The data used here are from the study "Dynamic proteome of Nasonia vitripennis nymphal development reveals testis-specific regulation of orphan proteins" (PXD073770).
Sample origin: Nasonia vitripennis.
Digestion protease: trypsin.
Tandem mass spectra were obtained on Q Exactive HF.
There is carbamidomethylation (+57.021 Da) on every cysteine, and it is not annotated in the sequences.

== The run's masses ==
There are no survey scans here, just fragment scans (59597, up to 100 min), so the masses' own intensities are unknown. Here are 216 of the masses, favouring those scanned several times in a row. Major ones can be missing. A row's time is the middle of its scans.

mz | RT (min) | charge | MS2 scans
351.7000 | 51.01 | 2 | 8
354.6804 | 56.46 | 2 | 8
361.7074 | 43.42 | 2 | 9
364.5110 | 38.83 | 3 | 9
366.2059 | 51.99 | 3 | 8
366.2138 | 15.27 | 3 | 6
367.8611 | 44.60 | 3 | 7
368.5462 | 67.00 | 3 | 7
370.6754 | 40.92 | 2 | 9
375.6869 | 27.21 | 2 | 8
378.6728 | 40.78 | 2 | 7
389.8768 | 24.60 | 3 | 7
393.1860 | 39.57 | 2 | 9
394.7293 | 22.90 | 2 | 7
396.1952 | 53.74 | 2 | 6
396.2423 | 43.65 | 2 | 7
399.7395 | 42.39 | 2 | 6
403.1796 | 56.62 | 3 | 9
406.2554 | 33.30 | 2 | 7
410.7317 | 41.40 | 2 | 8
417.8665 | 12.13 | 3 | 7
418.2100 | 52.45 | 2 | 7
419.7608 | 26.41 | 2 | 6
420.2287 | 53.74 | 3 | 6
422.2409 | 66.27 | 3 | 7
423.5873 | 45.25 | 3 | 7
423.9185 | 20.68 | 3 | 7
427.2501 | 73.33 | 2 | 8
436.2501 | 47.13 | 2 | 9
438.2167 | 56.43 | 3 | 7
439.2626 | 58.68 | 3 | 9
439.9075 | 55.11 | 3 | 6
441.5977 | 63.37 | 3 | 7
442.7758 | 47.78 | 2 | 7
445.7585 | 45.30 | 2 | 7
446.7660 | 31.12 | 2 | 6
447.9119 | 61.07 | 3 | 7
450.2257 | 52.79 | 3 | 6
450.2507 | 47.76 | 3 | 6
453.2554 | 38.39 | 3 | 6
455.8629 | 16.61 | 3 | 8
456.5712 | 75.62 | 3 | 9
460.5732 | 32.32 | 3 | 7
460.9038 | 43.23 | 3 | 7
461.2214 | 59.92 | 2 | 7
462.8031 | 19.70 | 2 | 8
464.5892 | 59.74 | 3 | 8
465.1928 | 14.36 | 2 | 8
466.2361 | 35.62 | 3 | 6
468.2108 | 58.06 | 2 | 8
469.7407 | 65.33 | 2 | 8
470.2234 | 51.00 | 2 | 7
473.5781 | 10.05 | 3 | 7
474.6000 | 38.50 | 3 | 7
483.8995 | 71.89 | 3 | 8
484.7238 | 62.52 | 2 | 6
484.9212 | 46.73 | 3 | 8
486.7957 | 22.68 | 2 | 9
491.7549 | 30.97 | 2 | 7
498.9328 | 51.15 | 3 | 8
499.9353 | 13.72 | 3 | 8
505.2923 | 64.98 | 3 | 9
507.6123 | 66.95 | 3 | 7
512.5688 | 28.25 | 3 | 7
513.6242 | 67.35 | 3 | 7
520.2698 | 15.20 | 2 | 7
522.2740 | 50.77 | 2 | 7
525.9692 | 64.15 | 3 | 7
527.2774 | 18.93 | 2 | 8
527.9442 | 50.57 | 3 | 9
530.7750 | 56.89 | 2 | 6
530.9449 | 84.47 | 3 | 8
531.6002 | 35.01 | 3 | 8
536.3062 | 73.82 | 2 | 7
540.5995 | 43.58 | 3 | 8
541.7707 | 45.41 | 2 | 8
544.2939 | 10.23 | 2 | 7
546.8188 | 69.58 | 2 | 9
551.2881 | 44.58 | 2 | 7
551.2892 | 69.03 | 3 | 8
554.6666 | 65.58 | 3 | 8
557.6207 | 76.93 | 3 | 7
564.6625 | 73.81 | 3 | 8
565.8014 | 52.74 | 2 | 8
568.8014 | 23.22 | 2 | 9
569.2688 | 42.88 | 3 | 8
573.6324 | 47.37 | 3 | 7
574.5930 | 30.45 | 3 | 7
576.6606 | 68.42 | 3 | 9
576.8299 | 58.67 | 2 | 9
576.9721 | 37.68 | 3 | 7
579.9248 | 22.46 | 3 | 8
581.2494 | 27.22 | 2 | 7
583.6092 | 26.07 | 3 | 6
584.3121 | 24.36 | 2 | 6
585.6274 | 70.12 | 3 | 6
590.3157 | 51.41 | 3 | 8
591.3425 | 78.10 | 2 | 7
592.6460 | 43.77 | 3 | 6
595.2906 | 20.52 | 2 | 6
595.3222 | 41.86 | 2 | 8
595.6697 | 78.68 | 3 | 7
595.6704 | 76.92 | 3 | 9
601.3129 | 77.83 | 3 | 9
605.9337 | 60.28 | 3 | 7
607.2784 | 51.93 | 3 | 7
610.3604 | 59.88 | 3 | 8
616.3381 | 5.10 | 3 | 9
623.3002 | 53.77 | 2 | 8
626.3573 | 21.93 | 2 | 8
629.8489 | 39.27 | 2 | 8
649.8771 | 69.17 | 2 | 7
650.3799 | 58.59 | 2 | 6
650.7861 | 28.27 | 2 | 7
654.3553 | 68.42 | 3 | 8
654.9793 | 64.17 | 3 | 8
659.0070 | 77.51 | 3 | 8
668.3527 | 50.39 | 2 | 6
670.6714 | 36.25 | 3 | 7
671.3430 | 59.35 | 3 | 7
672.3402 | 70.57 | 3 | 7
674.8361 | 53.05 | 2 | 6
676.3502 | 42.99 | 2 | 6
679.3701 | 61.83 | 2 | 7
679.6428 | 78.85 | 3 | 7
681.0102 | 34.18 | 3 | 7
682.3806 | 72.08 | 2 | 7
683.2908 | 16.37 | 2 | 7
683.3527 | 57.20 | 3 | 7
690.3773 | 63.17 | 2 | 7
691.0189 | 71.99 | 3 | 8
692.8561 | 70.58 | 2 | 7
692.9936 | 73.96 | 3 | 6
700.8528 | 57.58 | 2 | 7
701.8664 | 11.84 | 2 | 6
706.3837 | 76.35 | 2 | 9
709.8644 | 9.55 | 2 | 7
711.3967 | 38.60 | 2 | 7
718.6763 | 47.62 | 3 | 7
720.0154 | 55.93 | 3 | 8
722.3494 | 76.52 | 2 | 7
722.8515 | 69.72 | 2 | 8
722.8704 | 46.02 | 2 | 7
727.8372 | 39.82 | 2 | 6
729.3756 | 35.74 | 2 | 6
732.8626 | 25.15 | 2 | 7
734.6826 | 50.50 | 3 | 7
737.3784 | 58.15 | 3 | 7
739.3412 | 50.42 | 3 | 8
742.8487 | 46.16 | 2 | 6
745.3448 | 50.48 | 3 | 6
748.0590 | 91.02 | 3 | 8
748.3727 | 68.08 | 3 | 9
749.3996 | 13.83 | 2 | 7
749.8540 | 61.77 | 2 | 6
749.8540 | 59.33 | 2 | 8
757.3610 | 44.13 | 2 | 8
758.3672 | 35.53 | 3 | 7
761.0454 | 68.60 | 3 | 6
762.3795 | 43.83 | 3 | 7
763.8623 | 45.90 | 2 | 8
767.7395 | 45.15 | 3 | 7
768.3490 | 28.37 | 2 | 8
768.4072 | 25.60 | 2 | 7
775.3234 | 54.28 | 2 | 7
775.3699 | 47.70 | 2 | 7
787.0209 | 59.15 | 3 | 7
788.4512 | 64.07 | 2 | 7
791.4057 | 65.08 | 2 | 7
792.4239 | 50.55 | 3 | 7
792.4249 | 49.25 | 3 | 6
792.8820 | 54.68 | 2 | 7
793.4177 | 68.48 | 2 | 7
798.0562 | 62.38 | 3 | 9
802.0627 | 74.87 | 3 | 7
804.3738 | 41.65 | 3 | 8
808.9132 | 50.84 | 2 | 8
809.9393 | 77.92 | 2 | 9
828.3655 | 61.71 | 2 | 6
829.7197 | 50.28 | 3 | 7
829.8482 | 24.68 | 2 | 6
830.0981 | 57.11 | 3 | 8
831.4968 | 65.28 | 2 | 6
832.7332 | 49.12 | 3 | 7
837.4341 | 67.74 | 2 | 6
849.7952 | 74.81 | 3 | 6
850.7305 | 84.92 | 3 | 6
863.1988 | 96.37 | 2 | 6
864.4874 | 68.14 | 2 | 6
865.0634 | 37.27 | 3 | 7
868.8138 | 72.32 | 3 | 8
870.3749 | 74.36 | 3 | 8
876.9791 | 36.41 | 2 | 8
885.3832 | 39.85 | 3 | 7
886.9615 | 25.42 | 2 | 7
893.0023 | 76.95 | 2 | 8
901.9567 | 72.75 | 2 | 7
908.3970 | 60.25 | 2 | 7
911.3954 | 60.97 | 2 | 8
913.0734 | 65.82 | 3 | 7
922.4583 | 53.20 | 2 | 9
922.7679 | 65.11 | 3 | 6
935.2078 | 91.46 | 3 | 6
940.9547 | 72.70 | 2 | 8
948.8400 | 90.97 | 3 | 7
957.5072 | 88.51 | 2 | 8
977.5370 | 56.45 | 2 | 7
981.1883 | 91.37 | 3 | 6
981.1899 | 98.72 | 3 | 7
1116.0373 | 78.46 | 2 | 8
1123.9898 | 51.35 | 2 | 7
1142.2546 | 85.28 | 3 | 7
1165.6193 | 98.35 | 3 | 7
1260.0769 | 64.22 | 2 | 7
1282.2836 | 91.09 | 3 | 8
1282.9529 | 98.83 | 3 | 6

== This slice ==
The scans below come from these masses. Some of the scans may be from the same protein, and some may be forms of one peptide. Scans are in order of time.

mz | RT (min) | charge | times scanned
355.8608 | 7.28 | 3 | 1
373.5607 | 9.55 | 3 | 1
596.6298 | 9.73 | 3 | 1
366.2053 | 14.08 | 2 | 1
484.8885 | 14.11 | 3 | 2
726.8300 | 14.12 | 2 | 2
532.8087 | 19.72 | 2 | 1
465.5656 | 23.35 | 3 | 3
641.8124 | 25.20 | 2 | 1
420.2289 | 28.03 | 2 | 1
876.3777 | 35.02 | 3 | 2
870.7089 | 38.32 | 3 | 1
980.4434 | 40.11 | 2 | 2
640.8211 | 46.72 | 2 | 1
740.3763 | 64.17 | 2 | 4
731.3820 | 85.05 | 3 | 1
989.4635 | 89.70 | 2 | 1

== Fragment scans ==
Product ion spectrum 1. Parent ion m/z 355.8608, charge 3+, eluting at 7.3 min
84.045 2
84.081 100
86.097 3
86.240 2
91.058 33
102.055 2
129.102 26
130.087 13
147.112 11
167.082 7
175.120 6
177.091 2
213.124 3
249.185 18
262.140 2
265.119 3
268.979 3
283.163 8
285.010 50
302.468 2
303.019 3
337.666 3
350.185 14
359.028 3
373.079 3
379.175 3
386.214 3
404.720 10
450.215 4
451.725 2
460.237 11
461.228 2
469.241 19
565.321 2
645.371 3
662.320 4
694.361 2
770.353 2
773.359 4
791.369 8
Explained peaks:
  147.112 y1 +K
  262.140 y2 +D
  645.371 y5 +NRI
  404.720 y6 2+ +Y
  469.241 y7 2+ +E
  460.237 b7 2+
  129.102 y1-H2O
  130.087 y1-NH3
  337.666 b5-NH3 2+
  451.725 b7-NH3 2+
  350.185 parent-NH3 3+
  84.045 imm(E-H2O)
  84.081 imm(K-NH3)
  86.097 imm(L/I)
  102.055 imm(E)
ID: KEYNRIDK, 99%
From: Serine/threonine-protein phosphatase 4 regulatory subunit 2 (A0A7M7GIS0)

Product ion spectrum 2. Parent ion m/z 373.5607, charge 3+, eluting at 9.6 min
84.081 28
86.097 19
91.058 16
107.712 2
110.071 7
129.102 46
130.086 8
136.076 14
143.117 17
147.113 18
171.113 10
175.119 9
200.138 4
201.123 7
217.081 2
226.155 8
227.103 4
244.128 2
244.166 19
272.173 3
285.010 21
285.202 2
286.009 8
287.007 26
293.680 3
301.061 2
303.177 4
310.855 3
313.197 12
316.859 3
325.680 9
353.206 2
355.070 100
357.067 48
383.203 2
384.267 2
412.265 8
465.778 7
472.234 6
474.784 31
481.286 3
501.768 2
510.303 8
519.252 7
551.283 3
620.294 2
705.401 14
Explained peaks:
  147.113 y1 +K
  244.166 y2 +P
  474.784 y8 2+
  316.859 y8 3+
  510.303 y9 2+ +A
  171.113 b2 +VA
  325.680 b6 2+
  129.102 y1-H2O
  130.086 y1-NH3
  226.155 y2-H2O
  465.778 y8-H2O 2+
  143.117 a2
  383.203 internal PER
  705.401 internal PERPPK
  84.081 imm(K-NH3)
ID: VAPERPPKPK, 99%
From: Multivesicular body subunit 12A (100116582, A0A7M7Q0E4)

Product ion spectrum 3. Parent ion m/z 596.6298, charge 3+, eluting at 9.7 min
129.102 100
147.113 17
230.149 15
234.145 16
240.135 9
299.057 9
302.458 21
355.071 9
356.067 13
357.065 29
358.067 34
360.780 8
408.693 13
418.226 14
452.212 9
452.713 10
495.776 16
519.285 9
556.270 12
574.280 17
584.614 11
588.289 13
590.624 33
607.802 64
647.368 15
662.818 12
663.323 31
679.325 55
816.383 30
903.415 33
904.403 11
Explained peaks:
  147.113 y1 +K
  234.145 y2 +S
  418.226 y4 +PS
  679.325 y7 +SSS
  816.383 y8 +H
  408.693 y8 2+
  903.415 y9 +S
  452.212 y9 2+
  607.802 y12 2+ +PTI
  574.280 b5
  129.102 y1-H2O
  662.818 y13-H2O 2+
  663.323 y13-NH3 2+
  556.270 b5-H2O
  590.624 parent-H2O 3+
  230.149 internal TK
  452.713 y9 2+ 13C
ID: ESTKQPTISHSSSPSSK, 90%
From: Signal transducing adapter molecule 1 (A0A7M7G406)

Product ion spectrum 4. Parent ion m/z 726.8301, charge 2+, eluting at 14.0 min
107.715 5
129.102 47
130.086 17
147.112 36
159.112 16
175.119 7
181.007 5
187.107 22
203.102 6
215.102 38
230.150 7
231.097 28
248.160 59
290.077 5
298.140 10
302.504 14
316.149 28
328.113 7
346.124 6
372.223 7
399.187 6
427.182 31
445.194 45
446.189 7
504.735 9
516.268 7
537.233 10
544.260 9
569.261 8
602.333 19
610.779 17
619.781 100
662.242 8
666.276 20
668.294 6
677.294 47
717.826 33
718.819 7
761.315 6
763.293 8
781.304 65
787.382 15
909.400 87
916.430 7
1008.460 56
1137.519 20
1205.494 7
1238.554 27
Explained peaks:
  147.112 y1 +K
  248.160 y2 +T
  537.233 y4 +CE
  666.276 y5 +E
  781.304 y6 +D
  909.400 y7 +K
  1008.460 y8 +V
  504.735 y8 2+
  569.261 y9 2+ +E
  1238.554 y10 +T
  619.781 y10 2+
  677.294 y11 2+ +D
  215.102 b2 +VD
  316.149 b3 +T
  445.194 b4 +E
  544.260 b5 +V
  787.382 b7 +KD
  916.430 b8 +E
  1205.494 b10 +CE
  129.102 y1-H2O
  130.086 y1-NH3
  230.150 y2-H2O
  763.293 y6-H2O
  610.779 y10-H2O 2+
  668.294 y11-H2O 2+
  298.140 b3-H2O
  427.182 b4-H2O
  187.107 a2
  516.268 a5
  717.826 parent-H2O 2+
  203.102 internal TE-CO
  231.097 internal TE
  328.113 internal DTE-H2O
  346.124 internal DTE
ID: VDTEVKDECETK, 99%
From: Serine/threonine-protein phosphatase 4 regulatory subunit 2 (A0A7M7GIS0)

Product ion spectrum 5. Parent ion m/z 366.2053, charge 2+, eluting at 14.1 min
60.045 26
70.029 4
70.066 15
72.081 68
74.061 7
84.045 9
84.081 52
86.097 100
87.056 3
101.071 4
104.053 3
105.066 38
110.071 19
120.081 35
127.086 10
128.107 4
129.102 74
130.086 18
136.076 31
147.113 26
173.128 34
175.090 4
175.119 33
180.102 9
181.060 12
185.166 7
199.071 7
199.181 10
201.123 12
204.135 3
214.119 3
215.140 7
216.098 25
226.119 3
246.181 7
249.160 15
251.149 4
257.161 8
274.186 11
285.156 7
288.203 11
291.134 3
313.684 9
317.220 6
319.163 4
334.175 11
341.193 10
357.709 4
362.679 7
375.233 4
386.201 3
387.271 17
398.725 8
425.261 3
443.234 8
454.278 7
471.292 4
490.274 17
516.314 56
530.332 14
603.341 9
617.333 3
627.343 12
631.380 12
Explained peaks:
  175.119 y1 +R
  274.186 y2 +V
  387.271 y3 +L
  516.314 y4 +E
  216.098 b3 +TGG
  257.161 y2-NH3
  74.061 a1
  72.081 imm(V)
  84.045 imm(E-H2O)
  86.097 imm(L/I)
ID: TGGELVR, 90%
From: Still life (A0A7M7QWI7)

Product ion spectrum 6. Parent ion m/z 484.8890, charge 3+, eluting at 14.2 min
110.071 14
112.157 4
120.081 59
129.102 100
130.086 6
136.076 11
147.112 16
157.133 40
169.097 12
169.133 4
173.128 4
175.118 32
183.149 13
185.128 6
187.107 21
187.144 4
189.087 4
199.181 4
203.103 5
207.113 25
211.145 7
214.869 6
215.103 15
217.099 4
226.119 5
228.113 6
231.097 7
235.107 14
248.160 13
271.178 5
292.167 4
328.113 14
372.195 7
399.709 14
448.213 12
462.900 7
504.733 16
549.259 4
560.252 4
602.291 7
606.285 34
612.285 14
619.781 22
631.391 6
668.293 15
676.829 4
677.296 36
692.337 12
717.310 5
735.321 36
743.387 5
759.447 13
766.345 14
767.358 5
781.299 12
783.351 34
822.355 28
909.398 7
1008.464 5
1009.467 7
Same neutral mass as scan 4, at another charge and at about the same time. Recurring here: scan 4's y1, y2, y6, y7, y8, y8 2+, y10 2+ and y11 2+.
Explained peaks:
  147.112 y1 +K
  248.160 y2 +T
  781.299 y6
  909.398 y7 +K
  1008.464 y8 +V
  504.733 y8 2+
  619.781 y10 2+ +TE
  677.296 y11 2+ +D
  215.103 b2 +VD
  129.102 y1-H2O
  130.086 y1-NH3
  560.252 y9-H2O 2+
  668.293 y11-H2O 2+
  187.107 a2
ID: VDTEVKDECETK, 99%
From: Serine/threonine-protein phosphatase 4 regulatory subunit 2 (A0A7M7GIS0)

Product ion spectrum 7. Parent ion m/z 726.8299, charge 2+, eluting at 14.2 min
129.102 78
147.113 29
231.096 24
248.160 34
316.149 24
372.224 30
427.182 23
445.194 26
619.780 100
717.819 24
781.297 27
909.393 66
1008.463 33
The same neutral mass as scan 6, in a different charge state and at about the same time. Recurring here: scan 6's y1, y2, y6, y7, y8 and y10 2+.
Explained peaks:
  147.113 y1 +K
  248.160 y2 +T
  781.297 y6
  909.393 y7 +K
  1008.463 y8 +V
  619.780 y10 2+ +TE
  316.149 b3 +VDT
  445.194 b4 +E
  129.102 y1-H2O
  427.182 b4-H2O
  717.819 parent-H2O 2+
  231.096 internal TE
ID: VDTEVKDECETK, 99%
From: Serine/threonine-protein phosphatase 4 regulatory subunit 2 (A0A7M7GIS0)

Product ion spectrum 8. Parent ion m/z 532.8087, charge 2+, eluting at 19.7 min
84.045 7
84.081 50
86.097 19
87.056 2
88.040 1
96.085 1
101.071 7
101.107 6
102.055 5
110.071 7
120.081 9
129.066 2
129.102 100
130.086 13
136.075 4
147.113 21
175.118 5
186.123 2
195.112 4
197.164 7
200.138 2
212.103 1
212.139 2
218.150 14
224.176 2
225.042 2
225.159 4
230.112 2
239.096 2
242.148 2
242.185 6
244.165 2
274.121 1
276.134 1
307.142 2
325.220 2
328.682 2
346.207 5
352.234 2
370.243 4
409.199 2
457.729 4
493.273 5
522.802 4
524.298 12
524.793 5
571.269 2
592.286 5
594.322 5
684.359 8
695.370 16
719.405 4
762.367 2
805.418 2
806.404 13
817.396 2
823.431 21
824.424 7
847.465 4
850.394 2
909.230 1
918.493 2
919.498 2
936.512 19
Explained peaks:
  147.113 y1 +K
  218.150 y2 +A
  346.207 y3 +Q
  493.273 y4 +F
  594.322 y5 +T
  695.370 y6 +T
  823.431 y7 +Q
  936.512 y8 +L
  242.185 b2 +KL
  370.243 b3 +Q
  719.405 b6 +TTF
  847.465 b7 +Q
  918.493 b8 +A
  129.102 y1-H2O
  130.086 y1-NH3
  200.138 y2-H2O
  805.418 y7-H2O
  806.404 y7-NH3
  224.176 b2-H2O
  225.159 b2-NH3
  352.234 b3-H2O
  101.107 a1
  524.298 parent-NH3 2+
  212.103 internal QT-H2O
  230.112 internal QT
  242.148 internal LQ
  276.134 internal FQ
  84.045 imm(Q-NH3)
  84.081 imm(K-NH3)
  86.097 imm(L/I)
  101.071 imm(Q)
  120.081 imm(F)
  919.498 b8 13C
ID: KLQTTFQAK, 99%
From: Serine/threonine-protein phosphatase 4 regulatory subunit 2 (A0A7M7GIS0)

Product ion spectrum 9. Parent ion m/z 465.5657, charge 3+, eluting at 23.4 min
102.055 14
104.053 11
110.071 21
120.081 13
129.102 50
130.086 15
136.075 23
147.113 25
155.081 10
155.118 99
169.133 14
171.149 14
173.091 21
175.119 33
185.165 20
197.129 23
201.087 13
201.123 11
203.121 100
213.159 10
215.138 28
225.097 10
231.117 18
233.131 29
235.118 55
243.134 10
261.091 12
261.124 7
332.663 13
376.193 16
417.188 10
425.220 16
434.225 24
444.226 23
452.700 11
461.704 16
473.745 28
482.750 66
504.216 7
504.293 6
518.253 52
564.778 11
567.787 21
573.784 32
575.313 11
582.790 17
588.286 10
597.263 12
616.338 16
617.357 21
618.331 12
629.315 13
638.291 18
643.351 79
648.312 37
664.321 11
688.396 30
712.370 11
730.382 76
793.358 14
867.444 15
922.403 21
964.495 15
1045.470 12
Explained peaks: nothing assigned
ID: no reliable match

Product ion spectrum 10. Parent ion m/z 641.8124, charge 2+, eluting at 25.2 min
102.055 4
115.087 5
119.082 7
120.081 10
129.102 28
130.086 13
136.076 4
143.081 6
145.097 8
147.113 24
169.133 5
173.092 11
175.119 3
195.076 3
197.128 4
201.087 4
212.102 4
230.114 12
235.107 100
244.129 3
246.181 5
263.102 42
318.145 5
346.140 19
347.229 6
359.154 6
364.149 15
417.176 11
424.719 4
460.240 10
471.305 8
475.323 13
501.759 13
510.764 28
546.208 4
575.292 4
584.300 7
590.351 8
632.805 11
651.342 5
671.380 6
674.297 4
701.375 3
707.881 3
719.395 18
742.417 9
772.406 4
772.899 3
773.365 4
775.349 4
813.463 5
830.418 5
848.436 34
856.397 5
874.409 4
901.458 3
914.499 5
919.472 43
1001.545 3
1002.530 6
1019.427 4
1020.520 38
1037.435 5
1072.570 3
Explained peaks:
  147.113 y1 +K
  246.181 y2 +V
  347.229 y3 +T
  475.323 y4 +K
  590.351 y5 +D
  719.395 y6 +E
  848.436 y7 +E
  424.719 y7 2+
  919.472 y8 +A
  460.240 y8 2+
  1020.520 y9 +T
  510.764 y9 2+
  584.300 y10 2+ +F
  263.102 b2 +DF
  364.149 b3 +T
  1037.435 b9
  129.102 y1-H2O
  130.086 y1-NH3
  701.375 y6-H2O
  830.418 y7-H2O
  901.458 y8-H2O
  501.759 y9-H2O 2+
  575.292 y10-H2O 2+
  346.140 b3-H2O
  417.176 b4-H2O
  1019.427 b9-H2O
  235.107 a2
  632.805 parent-H2O 2+
  145.097 internal TA-CO
  173.092 internal TA
  201.087 internal AE
  244.129 internal DK
  102.055 imm(E)
  120.081 imm(F)
ID: DFTAEEDKTVK, 99%
From: Serine/threonine-protein phosphatase 4 regulatory subunit 2 (A0A7M7GIS0)

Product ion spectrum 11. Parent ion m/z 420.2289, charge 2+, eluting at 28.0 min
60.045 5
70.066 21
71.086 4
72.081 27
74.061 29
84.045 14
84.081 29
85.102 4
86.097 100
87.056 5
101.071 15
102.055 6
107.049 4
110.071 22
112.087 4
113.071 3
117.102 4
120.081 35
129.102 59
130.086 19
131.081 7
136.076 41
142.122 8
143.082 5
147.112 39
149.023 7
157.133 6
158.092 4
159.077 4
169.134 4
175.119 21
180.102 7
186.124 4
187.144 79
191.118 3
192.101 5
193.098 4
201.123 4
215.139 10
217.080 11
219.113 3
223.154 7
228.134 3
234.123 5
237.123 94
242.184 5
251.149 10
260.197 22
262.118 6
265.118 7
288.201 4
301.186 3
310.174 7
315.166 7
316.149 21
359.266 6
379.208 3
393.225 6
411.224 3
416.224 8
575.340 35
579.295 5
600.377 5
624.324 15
Explained peaks:
  147.112 y1 +K
  260.197 y2 +L
  359.266 y3 +V
  575.340 y5 +SE
  265.118 b2 +TY
  129.102 y1-H2O
  130.086 y1-NH3
  242.184 y2-H2O
  74.061 a1
  237.123 a2
  411.224 parent-H2O 2+
  217.080 internal SE
  316.149 internal SEV
  60.045 imm(S)
  72.081 imm(V)
  84.045 imm(E-H2O)
  84.081 imm(K-NH3)
  86.097 imm(L/I)
  102.055 imm(E)
  136.076 imm(Y)
ID: TYSEVLK, 98%
From: Serine/threonine-protein phosphatase 4 regulatory subunit 2 (A0A7M7GIS0)

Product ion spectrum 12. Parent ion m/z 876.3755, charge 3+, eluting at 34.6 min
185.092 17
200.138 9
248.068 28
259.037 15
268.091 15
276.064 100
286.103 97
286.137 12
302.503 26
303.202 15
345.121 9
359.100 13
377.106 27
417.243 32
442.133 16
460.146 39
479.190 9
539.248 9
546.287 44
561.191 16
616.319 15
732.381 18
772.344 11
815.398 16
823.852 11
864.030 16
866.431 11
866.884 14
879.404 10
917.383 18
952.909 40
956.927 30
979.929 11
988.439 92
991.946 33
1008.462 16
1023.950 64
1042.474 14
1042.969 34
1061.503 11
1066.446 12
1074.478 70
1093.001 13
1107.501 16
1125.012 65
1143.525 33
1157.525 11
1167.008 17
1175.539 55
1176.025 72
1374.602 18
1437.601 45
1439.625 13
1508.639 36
Explained peaks:
  303.202 y3 +GVK
  417.243 y4 +N
  546.287 y5 +E
  732.381 y7 +SV
  1008.462 y9 +EM(ox)
  1437.601 y13
  1508.639 y14 +A
  866.884 y16 2+ +SH
  917.383 y17 2+ +T
  952.909 y18 2+ +A
  988.439 y19 2+ +A
  1023.950 y20 2+ +A
  1074.478 y21 2+ +T
  1125.012 y22 2+ +T
  1175.539 y23 2+ +T
  276.064 b2 +DC
  377.106 b3 +T
  979.929 y19-NH3 2+
  991.946 y20-CH4SO 2+
  1042.474 y21-CH4SO 2+
  1093.001 y22-CH4SO 2+
  1143.525 y23-CH4SO 2+
  1167.008 y23-NH3 2+
  359.100 b3-H2O
  460.146 b4-H2O
  561.191 b5-H2O
  248.068 a2
  1042.969 y21-CH4SO 2+ 13C
ID: DCTTTAAATSHAGENEEM(ox)SVENGVK as its M+2 isotope, 99%
From: Serine/threonine-protein phosphatase 4 regulatory subunit 2 (A0A7M7GIS0)

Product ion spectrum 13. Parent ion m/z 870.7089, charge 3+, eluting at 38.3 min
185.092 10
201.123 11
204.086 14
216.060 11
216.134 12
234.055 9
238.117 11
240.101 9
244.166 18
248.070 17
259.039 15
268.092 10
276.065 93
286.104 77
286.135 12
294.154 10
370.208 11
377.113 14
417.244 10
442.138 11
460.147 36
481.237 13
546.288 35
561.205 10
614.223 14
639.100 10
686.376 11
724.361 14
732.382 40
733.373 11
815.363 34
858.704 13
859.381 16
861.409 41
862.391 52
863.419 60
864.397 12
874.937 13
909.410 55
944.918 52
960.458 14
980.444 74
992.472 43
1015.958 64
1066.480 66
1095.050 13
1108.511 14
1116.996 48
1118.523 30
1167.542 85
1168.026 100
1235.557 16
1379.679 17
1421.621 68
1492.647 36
Explained peaks:
  417.244 y4
  546.288 y5 +E
  732.382 y7 +SV
  863.419 y8 +M
  992.472 y9 +E
  1235.557 y11 +NE
  1421.621 y13 +GE
  1492.647 y14 +A
  815.363 y15 2+ +H
  909.410 y17 2+ +TS
  944.918 y18 2+ +A
  980.444 y19 2+ +A
  1015.958 y20 2+ +A
  1066.480 y21 2+ +T
  1116.996 y22 2+ +T
  276.065 b2 +DC
  377.113 b3 +T
  460.147 b4-H2O
  248.070 a2
ID: DCTTTAAATSHAGENEEMSVENGVK as its M+1 isotope, 99%
From: Serine/threonine-protein phosphatase 4 regulatory subunit 2 (A0A7M7GIS0)

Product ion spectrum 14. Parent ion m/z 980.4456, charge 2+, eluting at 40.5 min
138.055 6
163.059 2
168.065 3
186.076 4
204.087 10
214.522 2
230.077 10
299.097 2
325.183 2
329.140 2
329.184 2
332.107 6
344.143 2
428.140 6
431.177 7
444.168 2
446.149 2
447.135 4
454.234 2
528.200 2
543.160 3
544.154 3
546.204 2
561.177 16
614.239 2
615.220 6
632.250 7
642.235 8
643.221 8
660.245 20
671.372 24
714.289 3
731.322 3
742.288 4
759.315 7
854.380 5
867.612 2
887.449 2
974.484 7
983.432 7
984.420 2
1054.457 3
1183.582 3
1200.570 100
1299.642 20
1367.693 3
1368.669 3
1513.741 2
Explained peaks:
  671.372 y6
  887.449 y8 +SE
  974.484 y9 +S
  1200.570 y11 +PE
  1299.642 y12 +V
  1513.741 y14 +DV
  230.077 b2 +ND
  446.149 b4 +SE
  561.177 b5 +D
  660.245 b6 +V
  759.315 b7 +V
  329.184 y3-H2O
  299.097 b3-H2O
  428.140 b4-H2O
  543.160 b5-H2O
  544.154 b5-NH3
  642.235 b6-H2O
  643.221 b6-NH3
  742.288 b7-NH3
  632.250 a6
  731.322 a7
  332.107 internal DSE
  344.143 internal EDV
  431.177 internal SEDV
  447.135 internal DSED
ID: NDSEDVVPESSEPQVEAK as its M+1 isotope, 90%
From: Serine/threonine-protein phosphatase 4 regulatory subunit 2 (A0A7M7GIS0)

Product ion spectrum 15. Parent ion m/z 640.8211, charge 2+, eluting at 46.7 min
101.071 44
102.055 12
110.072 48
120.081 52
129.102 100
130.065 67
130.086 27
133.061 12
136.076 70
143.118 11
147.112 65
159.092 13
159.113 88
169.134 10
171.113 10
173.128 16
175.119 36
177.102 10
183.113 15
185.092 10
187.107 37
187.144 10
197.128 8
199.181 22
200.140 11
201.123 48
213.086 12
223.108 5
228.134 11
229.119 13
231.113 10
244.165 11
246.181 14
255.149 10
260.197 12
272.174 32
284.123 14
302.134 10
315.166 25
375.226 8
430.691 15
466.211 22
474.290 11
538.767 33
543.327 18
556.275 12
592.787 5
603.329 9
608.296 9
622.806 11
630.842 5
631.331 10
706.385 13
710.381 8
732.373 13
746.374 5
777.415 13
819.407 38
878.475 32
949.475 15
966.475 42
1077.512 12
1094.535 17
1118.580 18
Explained peaks:
  147.112 y1 +K
  246.181 y2 +V
  375.226 y3 +E
  474.290 y4 +V
  603.329 y5 +E
  732.373 y6 +E
  819.407 y7 +S
  966.475 y8 +F
  1094.535 y9 +Q
  187.107 b2 +SV
  315.166 b3 +Q
  129.102 y1-H2O
  130.086 y1-NH3
  1077.512 y9-NH3
  538.767 y9-H2O 2+
  159.113 a2
  101.071 imm(Q)
  102.055 imm(E)
  120.081 imm(F)
ID: SVQFSEEVEVK, 99%
From: Signal transducing adapter molecule 1 (A0A7M7G406)

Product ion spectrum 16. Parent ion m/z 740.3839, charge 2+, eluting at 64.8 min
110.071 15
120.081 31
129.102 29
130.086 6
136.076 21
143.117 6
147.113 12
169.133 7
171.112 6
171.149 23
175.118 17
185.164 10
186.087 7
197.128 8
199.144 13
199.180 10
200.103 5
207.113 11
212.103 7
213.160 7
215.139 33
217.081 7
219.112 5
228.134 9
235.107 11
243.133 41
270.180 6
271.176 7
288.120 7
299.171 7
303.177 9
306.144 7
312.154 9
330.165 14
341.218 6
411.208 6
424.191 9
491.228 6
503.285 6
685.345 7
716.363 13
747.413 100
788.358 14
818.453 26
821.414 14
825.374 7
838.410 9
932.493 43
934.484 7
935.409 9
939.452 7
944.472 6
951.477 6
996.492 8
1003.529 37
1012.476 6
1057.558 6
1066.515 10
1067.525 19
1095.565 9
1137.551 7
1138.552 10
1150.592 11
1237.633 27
Explained peaks:
  175.118 y1 +R
  303.177 y2 +Q
  747.413 y6
  818.453 y7 +A
  932.493 y8 +N
  1003.529 y9 +A
  1150.592 y10 +F
  1237.633 y11 +S
  243.133 b2 +LE
  330.165 b3 +S
  312.154 b3-H2O
  215.139 a2
  186.087 internal AN
  207.113 internal SF-CO
  217.081 internal ES
  219.112 internal FA
  228.134 internal VQ
  235.107 internal SF
  306.144 internal SFA
  120.081 imm(F)
ID: LESFANAPFTVQR, 99%
From: Serine/threonine-protein phosphatase 4 regulatory subunit 2 (A0A7M7GIS0)

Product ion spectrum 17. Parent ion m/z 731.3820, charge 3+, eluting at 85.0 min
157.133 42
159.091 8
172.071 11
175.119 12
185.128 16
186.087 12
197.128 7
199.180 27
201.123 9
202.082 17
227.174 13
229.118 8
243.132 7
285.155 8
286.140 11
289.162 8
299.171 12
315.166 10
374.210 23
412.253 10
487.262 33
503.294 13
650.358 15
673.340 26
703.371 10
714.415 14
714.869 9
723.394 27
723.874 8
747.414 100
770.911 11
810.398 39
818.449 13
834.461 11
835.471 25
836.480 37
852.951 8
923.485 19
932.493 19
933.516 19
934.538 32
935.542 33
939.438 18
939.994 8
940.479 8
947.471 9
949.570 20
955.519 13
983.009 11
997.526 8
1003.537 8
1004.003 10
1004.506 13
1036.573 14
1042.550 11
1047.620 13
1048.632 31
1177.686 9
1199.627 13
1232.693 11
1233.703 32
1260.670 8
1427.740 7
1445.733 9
Compared with scan 16, this peptide measures about 712.37 Da heavier. Shared peaks include scan 16's y1, y6, y7, y8 and y9. Moved by the same mass: that scan's b2 to 955.519 (b8 here), b3 to 1042.550 (b9 here).
Explained peaks:
  175.119 y1 +R
  503.294 y4 +TVQ
  650.358 y5 +F
  747.414 y6 +P
  374.210 y6 2+
  818.449 y7 +A
  932.493 y8 +N
  1003.537 y9 +A
  202.082 b2 +SN
  315.166 b3 +L
  955.519 b8
  1042.550 b9 +S
  1445.733 b13
ID: SNLLERLESFANAPFTVQR, 90%
From: Serine/threonine-protein phosphatase 4 regulatory subunit 2 (A0A7M7GIS0)

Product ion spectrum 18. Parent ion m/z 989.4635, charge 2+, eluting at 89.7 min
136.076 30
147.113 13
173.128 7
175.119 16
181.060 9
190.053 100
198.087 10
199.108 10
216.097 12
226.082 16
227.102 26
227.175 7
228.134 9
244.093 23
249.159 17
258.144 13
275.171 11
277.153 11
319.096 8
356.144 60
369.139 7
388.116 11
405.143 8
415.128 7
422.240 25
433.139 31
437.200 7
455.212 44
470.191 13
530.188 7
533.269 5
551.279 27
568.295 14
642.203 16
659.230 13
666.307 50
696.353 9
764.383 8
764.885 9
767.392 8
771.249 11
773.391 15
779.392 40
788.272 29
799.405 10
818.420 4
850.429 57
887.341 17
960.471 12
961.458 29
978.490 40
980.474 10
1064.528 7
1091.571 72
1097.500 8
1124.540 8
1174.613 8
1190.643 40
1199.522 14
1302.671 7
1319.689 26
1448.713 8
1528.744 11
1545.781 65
Explained peaks:
  147.113 y1 +K
  275.171 y2 +Q
  422.240 y3 +F
  551.279 y4 +E
  666.307 y5 +D
  779.392 y6 +L
  850.429 y7 +A
  978.490 y8 +Q
  1091.571 y9 +L
  1190.643 y10 +V
  1319.689 y11 +E
  1448.713 y12 +E
  1545.781 y13 +P
  773.391 y13 2+
  190.053 b1 +(ac)-M(ox)
  319.096 b2 +E
  433.139 b3 +N
  530.188 b4 +P
  659.230 b5 +E
  788.272 b6 +E
  887.341 b7 +V
  1199.522 b10 +LQA
  258.144 y2-NH3
  533.269 y4-H2O
  960.471 y8-H2O
  961.458 y8-NH3
  1302.671 y11-NH3
  1528.744 y13-NH3
  764.383 y13-H2O 2+
  764.885 y13-NH3 2+
  369.139 b3-CH4SO
  415.128 b3-H2O
  642.203 b5-NH3
  771.249 b6-NH3
  405.143 a3
  199.108 internal PE-CO
  216.097 internal EN-CO
  226.082 internal EN-H2O
  227.102 internal PE
  244.093 internal EN
  356.144 internal PEE
  455.212 internal PEEV
  470.191 internal ENPE
  568.295 internal PEEVL
  696.353 internal PEEVLQ
ID: (ac)-M(ox)ENPEEVLQALDEFQK, 99%
From: Serine/threonine-protein phosphatase 4 regulatory subunit 2 (A0A7M7GIS0)

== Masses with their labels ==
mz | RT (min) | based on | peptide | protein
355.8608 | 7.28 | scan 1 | KEYNRIDK | Serine/threonine-protein phosphatase 4 regulatory subunit 2 (A0A7M7GIS0)
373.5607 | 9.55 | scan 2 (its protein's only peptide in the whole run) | VAPERPPKPK | Multivesicular body subunit 12A (A0A7M7Q0E4) (rests on one peptide)
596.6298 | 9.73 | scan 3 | ESTKQPTISHSSSPSSK | Signal transducing adapter molecule 1 (A0A7M7G406)
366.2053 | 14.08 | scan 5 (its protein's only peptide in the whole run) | TGGELVR | Still life (A0A7M7QWI7) (rests on one peptide)
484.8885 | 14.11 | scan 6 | VDTEVKDECETK | Serine/threonine-protein phosphatase 4 regulatory subunit 2 (A0A7M7GIS0)
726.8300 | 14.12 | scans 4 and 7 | VDTEVKDECETK | Serine/threonine-protein phosphatase 4 regulatory subunit 2 (A0A7M7GIS0)
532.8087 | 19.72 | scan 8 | KLQTTFQAK | Serine/threonine-protein phosphatase 4 regulatory subunit 2 (A0A7M7GIS0)
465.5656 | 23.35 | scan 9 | no label | -
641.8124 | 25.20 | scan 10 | DFTAEEDKTVK | Serine/threonine-protein phosphatase 4 regulatory subunit 2 (A0A7M7GIS0)
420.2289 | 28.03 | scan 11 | TYSEVLK | Serine/threonine-protein phosphatase 4 regulatory subunit 2 (A0A7M7GIS0)
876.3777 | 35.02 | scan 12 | DCTTTAAATSHAGENEEM(ox)SVENGVK as its M+2 isotope | Serine/threonine-protein phosphatase 4 regulatory subunit 2 (A0A7M7GIS0)
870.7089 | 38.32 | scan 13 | DCTTTAAATSHAGENEEMSVENGVK as its M+1 isotope | Serine/threonine-protein phosphatase 4 regulatory subunit 2 (A0A7M7GIS0)
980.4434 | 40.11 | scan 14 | NDSEDVVPESSEPQVEAK as its M+1 isotope | Serine/threonine-protein phosphatase 4 regulatory subunit 2 (A0A7M7GIS0)
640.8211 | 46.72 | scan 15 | SVQFSEEVEVK | Signal transducing adapter molecule 1 (A0A7M7G406)
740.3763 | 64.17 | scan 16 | LESFANAPFTVQR | Serine/threonine-protein phosphatase 4 regulatory subunit 2 (A0A7M7GIS0)
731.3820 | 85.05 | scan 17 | SNLLERLESFANAPFTVQR | Serine/threonine-protein phosphatase 4 regulatory subunit 2 (A0A7M7GIS0)
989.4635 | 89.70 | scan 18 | (ac)-M(ox)ENPEEVLQALDEFQK | Serine/threonine-protein phosphatase 4 regulatory subunit 2 (A0A7M7GIS0)

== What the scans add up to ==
- Scans 1, 4, 6, 7, 8, 10, 11, 12, 13, 14, 16, 17 and 18: 10 peptides of Serine/threonine-protein phosphatase 4 regulatory subunit 2 (A0A7M7GIS0). These scans cover residues 1-16, 86-104, 114-121, 178-202, 303-329 and 426-455 of its 636 residues.
- Scans 3 and 15: 2 peptides of Signal transducing adapter molecule 1 (A0A7M7G406). These scans cover residues 186-202 and 295-305 of its 608 residues.